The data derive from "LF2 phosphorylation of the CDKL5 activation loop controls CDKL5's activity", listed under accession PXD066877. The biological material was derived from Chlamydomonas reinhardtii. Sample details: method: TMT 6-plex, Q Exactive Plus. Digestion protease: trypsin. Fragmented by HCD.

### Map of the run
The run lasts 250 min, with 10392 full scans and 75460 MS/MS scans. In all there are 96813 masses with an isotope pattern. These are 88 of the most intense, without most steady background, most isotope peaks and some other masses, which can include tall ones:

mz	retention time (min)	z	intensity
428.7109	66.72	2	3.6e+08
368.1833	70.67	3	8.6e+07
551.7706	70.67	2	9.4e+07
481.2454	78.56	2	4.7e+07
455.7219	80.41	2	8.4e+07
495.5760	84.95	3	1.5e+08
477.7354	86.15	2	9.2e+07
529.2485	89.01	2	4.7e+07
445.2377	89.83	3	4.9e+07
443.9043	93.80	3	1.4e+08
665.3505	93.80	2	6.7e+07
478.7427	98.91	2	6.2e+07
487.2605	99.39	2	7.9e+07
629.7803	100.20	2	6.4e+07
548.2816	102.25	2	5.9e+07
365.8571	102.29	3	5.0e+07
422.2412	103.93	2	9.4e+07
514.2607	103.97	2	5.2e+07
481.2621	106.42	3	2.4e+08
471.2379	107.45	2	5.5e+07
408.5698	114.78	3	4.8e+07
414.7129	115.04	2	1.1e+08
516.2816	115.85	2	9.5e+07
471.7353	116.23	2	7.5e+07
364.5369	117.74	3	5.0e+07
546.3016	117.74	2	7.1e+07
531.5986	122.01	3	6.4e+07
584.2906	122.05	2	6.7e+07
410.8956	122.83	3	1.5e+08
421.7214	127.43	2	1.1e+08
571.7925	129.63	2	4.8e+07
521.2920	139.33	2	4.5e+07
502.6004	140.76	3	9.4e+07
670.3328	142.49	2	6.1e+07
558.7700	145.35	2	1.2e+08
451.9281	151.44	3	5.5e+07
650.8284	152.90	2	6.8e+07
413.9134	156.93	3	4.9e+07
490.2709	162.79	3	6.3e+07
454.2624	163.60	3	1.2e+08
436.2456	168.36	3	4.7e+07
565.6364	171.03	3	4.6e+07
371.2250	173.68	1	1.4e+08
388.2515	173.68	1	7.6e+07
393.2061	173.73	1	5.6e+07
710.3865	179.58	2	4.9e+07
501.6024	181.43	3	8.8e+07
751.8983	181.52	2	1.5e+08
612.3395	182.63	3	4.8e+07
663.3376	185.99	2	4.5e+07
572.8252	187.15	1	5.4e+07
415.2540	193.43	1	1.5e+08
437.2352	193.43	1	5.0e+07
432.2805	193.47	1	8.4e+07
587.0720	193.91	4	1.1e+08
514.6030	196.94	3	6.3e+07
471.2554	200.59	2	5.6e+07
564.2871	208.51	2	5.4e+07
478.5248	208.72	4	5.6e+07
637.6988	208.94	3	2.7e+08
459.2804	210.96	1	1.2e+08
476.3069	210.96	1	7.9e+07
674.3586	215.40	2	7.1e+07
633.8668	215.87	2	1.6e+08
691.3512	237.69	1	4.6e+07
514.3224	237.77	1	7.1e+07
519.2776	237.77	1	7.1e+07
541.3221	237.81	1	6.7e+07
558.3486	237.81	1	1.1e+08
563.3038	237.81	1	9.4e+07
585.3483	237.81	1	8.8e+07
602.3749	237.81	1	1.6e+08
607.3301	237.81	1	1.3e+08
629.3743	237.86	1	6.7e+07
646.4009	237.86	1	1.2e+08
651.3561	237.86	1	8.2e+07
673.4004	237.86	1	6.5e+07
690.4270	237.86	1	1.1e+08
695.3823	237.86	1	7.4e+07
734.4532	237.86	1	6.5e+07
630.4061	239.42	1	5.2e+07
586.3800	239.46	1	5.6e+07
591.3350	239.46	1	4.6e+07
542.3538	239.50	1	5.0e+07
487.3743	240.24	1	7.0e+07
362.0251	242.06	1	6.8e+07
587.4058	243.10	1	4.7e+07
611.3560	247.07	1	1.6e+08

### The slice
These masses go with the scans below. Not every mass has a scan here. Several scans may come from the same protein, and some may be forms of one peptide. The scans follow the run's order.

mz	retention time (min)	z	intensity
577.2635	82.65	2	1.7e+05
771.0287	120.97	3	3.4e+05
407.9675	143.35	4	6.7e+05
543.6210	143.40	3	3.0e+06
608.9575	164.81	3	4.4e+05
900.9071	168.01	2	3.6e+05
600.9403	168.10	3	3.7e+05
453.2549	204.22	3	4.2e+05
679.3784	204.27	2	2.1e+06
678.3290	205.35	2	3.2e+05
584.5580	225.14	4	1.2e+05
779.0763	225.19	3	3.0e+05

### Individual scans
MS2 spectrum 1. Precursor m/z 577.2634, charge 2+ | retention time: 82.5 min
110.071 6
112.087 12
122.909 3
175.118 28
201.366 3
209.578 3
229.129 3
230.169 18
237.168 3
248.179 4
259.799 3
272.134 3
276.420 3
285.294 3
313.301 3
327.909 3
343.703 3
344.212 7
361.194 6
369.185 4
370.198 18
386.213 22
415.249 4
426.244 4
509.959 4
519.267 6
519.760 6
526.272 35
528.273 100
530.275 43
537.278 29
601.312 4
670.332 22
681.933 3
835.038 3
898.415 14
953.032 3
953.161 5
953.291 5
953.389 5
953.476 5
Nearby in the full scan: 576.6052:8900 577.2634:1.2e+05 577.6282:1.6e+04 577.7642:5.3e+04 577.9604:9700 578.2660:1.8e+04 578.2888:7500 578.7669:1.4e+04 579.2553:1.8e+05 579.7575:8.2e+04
Peaks accounted for: 112.087 immonium R-NH3 | 175.118 y1 | 230.169 cleaved tag | 272.134 y2-NH3 | 344.212 b1 | 369.185 y3-NH3 | 386.213 y3 | 415.249 b2 | 526.272 y5-H3PO4 | 528.273 precursor-H3PO4++ | 530.275 b3 | 601.312 b4 | 670.332 b5-H3PO4
Interpretation: (+229.16)-NADAS(+79.97)PNR
Chance of being right: 90%
Protein: Uncharacterized protein (CHLRE_05g236700v5, A0A2K3DSU5)

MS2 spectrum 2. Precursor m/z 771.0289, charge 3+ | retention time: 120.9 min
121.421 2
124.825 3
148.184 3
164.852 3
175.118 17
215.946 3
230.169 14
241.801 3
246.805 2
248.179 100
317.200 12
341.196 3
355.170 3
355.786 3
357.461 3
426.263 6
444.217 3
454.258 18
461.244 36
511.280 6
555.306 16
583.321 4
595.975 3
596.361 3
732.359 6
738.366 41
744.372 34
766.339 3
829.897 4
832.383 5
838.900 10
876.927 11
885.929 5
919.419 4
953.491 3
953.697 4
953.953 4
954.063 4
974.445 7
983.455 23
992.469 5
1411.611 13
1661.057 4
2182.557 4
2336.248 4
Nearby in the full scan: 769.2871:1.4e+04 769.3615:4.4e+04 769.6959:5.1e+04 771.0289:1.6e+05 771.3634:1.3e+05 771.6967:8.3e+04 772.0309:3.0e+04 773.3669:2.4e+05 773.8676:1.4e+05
Peaks accounted for: -
Interpretation: unassigned

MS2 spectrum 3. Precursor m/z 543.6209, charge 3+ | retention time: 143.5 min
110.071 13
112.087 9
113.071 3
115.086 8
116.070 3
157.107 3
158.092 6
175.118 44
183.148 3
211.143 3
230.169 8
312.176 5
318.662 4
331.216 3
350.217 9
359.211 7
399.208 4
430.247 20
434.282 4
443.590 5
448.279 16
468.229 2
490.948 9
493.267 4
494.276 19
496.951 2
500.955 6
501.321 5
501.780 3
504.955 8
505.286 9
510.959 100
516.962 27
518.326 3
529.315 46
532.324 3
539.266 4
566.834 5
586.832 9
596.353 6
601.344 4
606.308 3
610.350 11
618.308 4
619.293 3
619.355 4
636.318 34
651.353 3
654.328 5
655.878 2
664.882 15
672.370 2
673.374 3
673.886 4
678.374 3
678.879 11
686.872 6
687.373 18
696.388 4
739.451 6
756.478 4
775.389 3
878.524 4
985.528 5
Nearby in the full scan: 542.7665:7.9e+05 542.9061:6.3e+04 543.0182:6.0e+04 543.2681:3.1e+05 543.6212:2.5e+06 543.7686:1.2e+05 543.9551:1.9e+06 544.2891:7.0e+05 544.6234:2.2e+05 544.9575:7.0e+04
Peaks accounted for: 110.071 immonium H | 112.087 immonium R-NH3 | 157.107 y1-H2O | 158.092 y1-NH3 | 175.118 y1 | 183.148 internal PL-CO | 211.143 internal PL | 230.169 cleaved tag | 312.176 y2 | 318.662 y6-H3PO4++ | 331.216 a1 | 359.211 b1 | 399.208 y3 | 430.247 b2 | 448.279 b6++ | 468.229 y4-H3PO4 | 501.321 a3 | 501.780 y9-H3PO4++ | 510.959 precursor-H3PO4+++ | 529.315 b3 | 532.324 b8++ | 539.266 y5-H3PO4 | 566.834 b9-H3PO4++ | 586.832 y11-H3PO4++ | 610.350 b10-H3PO4++ | 636.318 y6-H3PO4 | 678.879 b11-H3PO4++ | 739.451 b5 | 878.524 b6-NH3
Interpretation: (+229.16)-EAVPLRPAS(+79.97)SHR
Chance of being right: 98%
Protein: Uncharacterized protein (CHLRE_05g236700v5, A0A2K3DSU5)

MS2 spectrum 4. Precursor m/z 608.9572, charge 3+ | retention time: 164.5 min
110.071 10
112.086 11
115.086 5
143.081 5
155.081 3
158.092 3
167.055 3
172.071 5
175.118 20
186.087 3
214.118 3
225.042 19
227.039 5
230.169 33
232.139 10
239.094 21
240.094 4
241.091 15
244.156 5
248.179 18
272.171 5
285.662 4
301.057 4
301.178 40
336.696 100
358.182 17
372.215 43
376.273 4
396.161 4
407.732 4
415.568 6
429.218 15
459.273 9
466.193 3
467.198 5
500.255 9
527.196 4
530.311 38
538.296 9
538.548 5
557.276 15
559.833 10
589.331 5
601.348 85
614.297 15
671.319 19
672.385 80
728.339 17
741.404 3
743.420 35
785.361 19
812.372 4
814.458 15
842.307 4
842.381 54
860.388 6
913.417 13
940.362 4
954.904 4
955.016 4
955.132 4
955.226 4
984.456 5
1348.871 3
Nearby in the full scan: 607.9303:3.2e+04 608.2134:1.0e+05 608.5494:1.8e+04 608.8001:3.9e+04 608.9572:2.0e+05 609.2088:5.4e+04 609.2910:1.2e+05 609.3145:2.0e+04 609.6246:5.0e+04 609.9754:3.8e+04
Peaks accounted for: 112.086 immonium R-NH3 | 115.086 internal AA-CO | 143.081 internal AA | 158.092 y1-NH3 | 172.071 internal GGG | 175.118 y1 | 186.087 internal AGG | 214.118 internal AAA | 230.169 cleaved tag | 232.139 y2 | 358.182 y4-H3PO4 | 429.218 y5-H3PO4 | 459.273 b3 | 500.255 y6-H3PO4 | 527.196 y5 | 530.311 b4 | 557.276 y7-H3PO4 | 601.348 b5 | 614.297 y8-H3PO4 | 671.319 y9-H3PO4 | 672.385 b6 | 728.339 y10-H3PO4 | 743.420 b7 | 785.361 y11-H3PO4 | 814.458 b8 | 842.381 y12-H3PO4 | 913.417 y13-H3PO4 | 940.362 y12 | 984.456 y14-H3PO4
Interpretation: (+229.16)-SAAAAAAAAGGGGGGAAGS(+79.97)GR
Chance of being right: 99%
Protein: Uncharacterized protein (CHLRE_05g236700v5, A0A2K3DSU5)

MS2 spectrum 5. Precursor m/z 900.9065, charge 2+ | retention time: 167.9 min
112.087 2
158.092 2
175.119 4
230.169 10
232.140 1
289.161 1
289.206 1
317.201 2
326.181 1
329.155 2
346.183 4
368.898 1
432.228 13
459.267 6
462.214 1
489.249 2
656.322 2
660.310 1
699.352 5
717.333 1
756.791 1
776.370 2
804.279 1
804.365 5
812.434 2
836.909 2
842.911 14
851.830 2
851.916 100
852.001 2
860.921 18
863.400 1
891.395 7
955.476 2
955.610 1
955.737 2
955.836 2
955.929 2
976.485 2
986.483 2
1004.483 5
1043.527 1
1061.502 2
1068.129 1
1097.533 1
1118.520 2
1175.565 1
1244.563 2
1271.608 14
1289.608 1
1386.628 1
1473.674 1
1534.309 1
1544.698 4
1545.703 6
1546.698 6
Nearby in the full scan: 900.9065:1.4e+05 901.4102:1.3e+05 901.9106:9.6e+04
Peaks accounted for: 112.087 immonium R-NH3 | 158.092 y1-NH3 | 175.119 y1 | 230.169 cleaved tag | 232.140 y2 | 289.161 y3 | 289.206 a1 | 317.201 b1 | 329.155 y4-NH3 | 346.183 y4 | 432.228 b2 | 459.267 y5 | 489.249 b3 | 660.310 b6 | 699.352 y9-H3PO4 | 717.333 b7 | 776.370 a8 | 804.365 b8 | 812.434 y10-H3PO4 | 851.916 precursor-H3PO4++ | 863.400 a9 | 891.395 b9 | 976.485 a10 | 1004.483 b10 | 1043.527 y13-H3PO4 | 1061.502 b11 | 1118.520 b12 | 1244.563 b14-H3PO4 | 1271.608 y17-H3PO4 | 1386.628 y18-H3PO4
Interpretation: (+229.16)-SDGGGGGSSIGGGS(+79.97)IGGGR
Chance of being right: 99%
Protein: Uncharacterized protein (CHLRE_05g236700v5, A0A2K3DSU5)

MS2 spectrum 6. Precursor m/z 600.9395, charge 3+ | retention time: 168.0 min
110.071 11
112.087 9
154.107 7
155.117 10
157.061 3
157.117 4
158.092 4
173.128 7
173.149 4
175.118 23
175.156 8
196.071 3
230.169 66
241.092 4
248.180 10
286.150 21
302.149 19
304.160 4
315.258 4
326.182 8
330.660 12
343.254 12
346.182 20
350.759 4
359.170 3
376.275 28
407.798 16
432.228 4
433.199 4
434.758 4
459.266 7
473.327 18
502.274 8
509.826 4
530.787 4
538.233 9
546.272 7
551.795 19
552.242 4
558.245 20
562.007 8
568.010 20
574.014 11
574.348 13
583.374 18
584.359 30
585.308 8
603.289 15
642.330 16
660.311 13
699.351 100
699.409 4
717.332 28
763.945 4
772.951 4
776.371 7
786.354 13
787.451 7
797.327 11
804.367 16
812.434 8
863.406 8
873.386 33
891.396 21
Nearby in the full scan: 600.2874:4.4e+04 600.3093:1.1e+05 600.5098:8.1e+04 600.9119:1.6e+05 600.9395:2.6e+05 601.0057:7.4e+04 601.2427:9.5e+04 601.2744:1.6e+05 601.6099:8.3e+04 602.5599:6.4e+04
Same neutral mass as scan 5, in a different charge state and at about the same time. Recurring here: scan 5's b2, b6, b7, b8, b9, y1, y4 and y5.
Peaks accounted for: 112.087 immonium R-NH3 | 158.092 y1-NH3 | 175.118 y1 | 230.169 cleaved tag | 346.182 y4 | 432.228 b2 | 459.266 y5 | 546.272 b4 | 585.308 y7-H3PO4 | 603.289 b5 | 642.330 y8-H3PO4 | 660.311 b6 | 699.351 y9-H3PO4 | 717.332 b7 | 776.371 a8 | 786.354 b8-H2O | 797.327 y9 | 804.367 b8 | 812.434 y10-H3PO4 | 863.406 a9 | 873.386 b9-H2O | 891.396 b9
Interpretation: (+229.16)-SDGGGGGSSIGGGS(+79.97)IGGGR
Chance of being right: 99%
Protein: Uncharacterized protein (CHLRE_05g236700v5, A0A2K3DSU5)

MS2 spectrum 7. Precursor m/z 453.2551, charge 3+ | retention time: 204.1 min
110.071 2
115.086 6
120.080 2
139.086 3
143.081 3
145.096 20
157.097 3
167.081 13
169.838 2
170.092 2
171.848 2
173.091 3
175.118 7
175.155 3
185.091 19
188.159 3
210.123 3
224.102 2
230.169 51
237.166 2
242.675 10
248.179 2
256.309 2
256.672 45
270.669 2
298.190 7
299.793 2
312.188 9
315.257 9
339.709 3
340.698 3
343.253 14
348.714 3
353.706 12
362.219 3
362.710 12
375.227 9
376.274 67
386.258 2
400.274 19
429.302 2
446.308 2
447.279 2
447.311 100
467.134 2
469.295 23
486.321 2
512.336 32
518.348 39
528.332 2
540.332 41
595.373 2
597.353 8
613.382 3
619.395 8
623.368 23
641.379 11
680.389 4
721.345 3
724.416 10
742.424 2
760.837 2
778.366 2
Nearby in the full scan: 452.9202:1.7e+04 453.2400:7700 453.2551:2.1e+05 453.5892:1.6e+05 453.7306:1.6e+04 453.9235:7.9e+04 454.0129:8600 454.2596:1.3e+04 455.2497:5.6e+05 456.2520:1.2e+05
Peaks accounted for: 115.086 internal AA-CO | 143.081 internal AA | 145.096 internal AT-CO | 173.091 internal AT | 230.169 cleaved tag | 315.257 a1 | 343.253 b1 | 376.274 y1 | 400.274 b2 | 429.302 y2-H2O | 447.311 y2 | 469.295 b3-H3PO4 | 518.348 y3 | 540.332 b4-H3PO4 | 619.395 y4 | 641.379 b5-H3PO4 | 721.345 b5-H2O | 742.424 b6-H3PO4
Interpretation: (+229.16)-LGS(+79.97)ATTAAK(+229.16)
Chance of being right: 99%
Protein: Uncharacterized protein (CHLRE_05g236700v5, A0A2K3DSU5)

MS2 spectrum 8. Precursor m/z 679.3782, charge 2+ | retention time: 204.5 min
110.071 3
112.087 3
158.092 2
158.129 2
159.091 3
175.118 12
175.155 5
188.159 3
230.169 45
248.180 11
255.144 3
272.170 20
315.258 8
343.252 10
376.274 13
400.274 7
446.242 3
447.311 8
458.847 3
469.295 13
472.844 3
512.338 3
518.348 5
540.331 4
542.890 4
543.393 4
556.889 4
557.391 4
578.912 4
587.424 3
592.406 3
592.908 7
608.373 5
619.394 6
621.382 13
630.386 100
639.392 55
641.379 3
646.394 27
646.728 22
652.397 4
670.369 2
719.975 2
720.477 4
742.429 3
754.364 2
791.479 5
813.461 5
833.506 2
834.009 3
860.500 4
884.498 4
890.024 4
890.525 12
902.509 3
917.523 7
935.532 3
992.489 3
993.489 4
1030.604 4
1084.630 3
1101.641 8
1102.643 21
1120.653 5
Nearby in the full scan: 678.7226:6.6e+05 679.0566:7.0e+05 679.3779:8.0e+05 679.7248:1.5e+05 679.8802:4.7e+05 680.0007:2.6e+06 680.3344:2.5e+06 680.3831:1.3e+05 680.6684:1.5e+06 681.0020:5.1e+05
Same neutral mass as scan 7, in a different charge state and at about the same time. The peaks in common include scan 7's b1, b2, y1, y2, y3 and y4.
Peaks accounted for: 230.169 cleaved tag | 315.258 a1 | 343.252 b1 | 376.274 y1 | 400.274 b2 | 447.311 y2 | 469.295 b3-H3PO4 | 518.348 y3 | 540.331 b4-H3PO4 | 619.394 y4 | 630.386 precursor-H3PO4++ | 641.379 b5-H3PO4 | 670.369 precursor-H2O++ | 742.429 b6-H3PO4 | 791.479 y6 | 813.461 b7-H3PO4 | 860.500 y7-H3PO4 | 884.498 b8-H3PO4 | 917.523 y8-H3PO4
Interpretation: (+229.16)-LGS(+79.97)ATTAAK(+229.16)
Chance of being right: 99%
Protein: Uncharacterized protein (CHLRE_05g236700v5, A0A2K3DSU5)

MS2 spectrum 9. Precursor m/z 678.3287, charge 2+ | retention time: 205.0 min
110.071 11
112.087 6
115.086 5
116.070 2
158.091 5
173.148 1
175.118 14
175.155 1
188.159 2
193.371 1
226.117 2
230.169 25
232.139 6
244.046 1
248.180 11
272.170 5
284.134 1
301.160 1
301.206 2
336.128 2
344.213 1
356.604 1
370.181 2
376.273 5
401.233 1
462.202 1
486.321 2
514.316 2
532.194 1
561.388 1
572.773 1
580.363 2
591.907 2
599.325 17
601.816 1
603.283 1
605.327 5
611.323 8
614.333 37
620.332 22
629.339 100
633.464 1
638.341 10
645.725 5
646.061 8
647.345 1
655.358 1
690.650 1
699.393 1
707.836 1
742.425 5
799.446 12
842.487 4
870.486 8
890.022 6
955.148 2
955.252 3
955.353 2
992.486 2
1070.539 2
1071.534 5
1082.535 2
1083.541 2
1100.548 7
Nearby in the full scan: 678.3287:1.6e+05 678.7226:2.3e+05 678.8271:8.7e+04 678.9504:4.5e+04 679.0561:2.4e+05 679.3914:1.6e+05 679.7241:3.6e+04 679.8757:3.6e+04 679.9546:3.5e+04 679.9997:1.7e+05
Peaks accounted for: 112.087 immonium R-NH3 | 158.091 y1-NH3 | 175.118 y1 | 230.169 cleaved tag | 232.139 y2 | 301.160 y3-H3PO4 | 344.213 b2 | 401.233 b3 | 486.321 a4 | 514.316 b4 | 629.339 b5 | 742.425 b6 | 799.446 b7 | 842.487 a8 | 870.486 b8
Interpretation: (+229.16)-GGGLDLGASS(+79.97)GR
Chance of being right: 85%
Competing matches: (+229.16)-GGGLDLGAS(+79.97)SGR, probability 15%
Localization is not certain.
Protein: Uncharacterized protein (CHLRE_06g278176v5, A0A2K3DP17)

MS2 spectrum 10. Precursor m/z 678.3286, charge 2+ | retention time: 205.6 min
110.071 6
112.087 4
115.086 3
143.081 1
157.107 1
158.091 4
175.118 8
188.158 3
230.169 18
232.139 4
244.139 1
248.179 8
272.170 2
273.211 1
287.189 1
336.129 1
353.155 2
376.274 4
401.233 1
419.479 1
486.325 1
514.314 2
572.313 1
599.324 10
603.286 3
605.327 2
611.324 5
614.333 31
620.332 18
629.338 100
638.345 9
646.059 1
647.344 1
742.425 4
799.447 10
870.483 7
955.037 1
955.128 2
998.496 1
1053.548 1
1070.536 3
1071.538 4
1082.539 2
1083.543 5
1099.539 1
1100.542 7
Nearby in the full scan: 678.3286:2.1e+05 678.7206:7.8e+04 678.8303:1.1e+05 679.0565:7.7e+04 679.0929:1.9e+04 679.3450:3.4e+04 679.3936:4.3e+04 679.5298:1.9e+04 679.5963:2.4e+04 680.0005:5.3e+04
Same precursor as scan 9. Shared peaks include scan 9's b3, b4, b5, b6, b7, b8, y1 and y2.
Peaks accounted for: 112.087 immonium R-NH3 | 157.107 y1-H2O | 158.091 y1-NH3 | 175.118 y1 | 230.169 cleaved tag | 232.139 y2 | 287.189 b1 | 401.233 b3 | 486.325 a4 | 514.314 b4 | 629.338 b5 | 742.425 b6 | 799.447 b7 | 870.483 b8
Interpretation: (+229.16)-GGGLDLGASS(+79.97)GR
Chance of being right: 65%
Competing matches: (+229.16)-GGGLDLGAS(+79.97)SGR, probability 30%
Localization is not certain.
Protein: Uncharacterized protein (CHLRE_06g278176v5, A0A2K3DP17)

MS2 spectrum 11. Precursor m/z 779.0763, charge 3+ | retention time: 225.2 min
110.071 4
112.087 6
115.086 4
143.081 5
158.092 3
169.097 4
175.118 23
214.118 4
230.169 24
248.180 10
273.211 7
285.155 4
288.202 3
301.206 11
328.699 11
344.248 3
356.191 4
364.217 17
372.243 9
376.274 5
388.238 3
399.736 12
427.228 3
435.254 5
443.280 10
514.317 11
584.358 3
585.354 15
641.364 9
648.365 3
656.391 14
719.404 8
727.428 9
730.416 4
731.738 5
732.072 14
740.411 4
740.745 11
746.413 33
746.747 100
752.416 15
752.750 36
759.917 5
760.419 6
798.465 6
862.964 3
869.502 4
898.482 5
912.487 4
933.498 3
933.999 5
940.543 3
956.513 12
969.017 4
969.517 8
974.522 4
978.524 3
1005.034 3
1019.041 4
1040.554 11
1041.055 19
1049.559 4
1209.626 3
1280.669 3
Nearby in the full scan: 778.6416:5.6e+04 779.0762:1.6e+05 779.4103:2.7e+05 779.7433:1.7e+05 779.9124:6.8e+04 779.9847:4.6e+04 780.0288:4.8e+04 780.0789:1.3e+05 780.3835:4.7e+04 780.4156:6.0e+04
Peaks accounted for: 112.087 immonium R-NH3 | 158.092 y1-NH3 | 175.118 y1 | 214.118 internal AAA | 230.169 cleaved tag | 273.211 a1 | 285.155 internal AAAA | 288.202 y2 | 301.206 b1 | 344.248 a2 | 372.243 b2 | 443.280 b3 | 514.317 b4 | 585.354 b5 | 641.364 b14++ | 648.365 y6 | 656.391 b6 | 719.404 y7 | 727.428 b7 | 746.413 precursor-H3PO4+++ | 759.917 b17-H3PO4++ | 760.419 b17-H3PO4++ M+1 | 798.465 b8 | 869.502 b9 | 933.498 y22-H3PO4++ | 933.999 y22-H3PO4++ M+1 | 940.543 b10 | 956.513 y10-H3PO4 | 969.017 y23-H3PO4++ | 969.517 y23-H3PO4++ M+1
Interpretation: (+229.16)-AAAAAAAAAAAGGRPGT(+79.97)AGTTTIR
Chance of being right: 99%
Protein: Uncharacterized protein (CHLRE_05g236700v5, A0A2K3DSU5)

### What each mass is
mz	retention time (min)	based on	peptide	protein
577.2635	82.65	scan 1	(+229.16)-NADAS(+79.97)PNR	Uncharacterized protein (A0A2K3DSU5)
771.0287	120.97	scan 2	no label	-
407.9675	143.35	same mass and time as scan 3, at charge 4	(+229.16)-EAVPLRPAS(+79.97)SHR	Uncharacterized protein (A0A2K3DSU5)
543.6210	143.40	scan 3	(+229.16)-EAVPLRPAS(+79.97)SHR	Uncharacterized protein (A0A2K3DSU5)
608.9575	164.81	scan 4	(+229.16)-SAAAAAAAAGGGGGGAAGS(+79.97)GR	Uncharacterized protein (A0A2K3DSU5)
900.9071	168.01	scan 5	(+229.16)-SDGGGGGSSIGGGS(+79.97)IGGGR	Uncharacterized protein (A0A2K3DSU5)
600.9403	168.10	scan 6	(+229.16)-SDGGGGGSSIGGGS(+79.97)IGGGR	Uncharacterized protein (A0A2K3DSU5)
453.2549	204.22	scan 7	(+229.16)-LGS(+79.97)ATTAAK(+229.16)	Uncharacterized protein (A0A2K3DSU5)
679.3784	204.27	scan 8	(+229.16)-LGS(+79.97)ATTAAK(+229.16)	Uncharacterized protein (A0A2K3DSU5)
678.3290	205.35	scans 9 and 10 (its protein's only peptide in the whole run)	(+229.16)-GGGLDLGASS(+79.97)GR (site uncertain)	Uncharacterized protein (A0A2K3DP17) (rests on one peptide)
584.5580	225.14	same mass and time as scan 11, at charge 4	(+229.16)-AAAAAAAAAAAGGRPGT(+79.97)AGTTTIR	Uncharacterized protein (A0A2K3DSU5)
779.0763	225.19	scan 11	(+229.16)-AAAAAAAAAAAGGRPGT(+79.97)AGTTTIR	Uncharacterized protein (A0A2K3DSU5)

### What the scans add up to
- Scans 1, 3, 4, 5, 6, 7, 8 and 11: 6 peptides of Uncharacterized protein (CHLRE_05g236700v5, A0A2K3DSU5). These scans cover residues 19-26, 172-190, 479-508, 970-981 and 1464-1487 of its 1644 residues.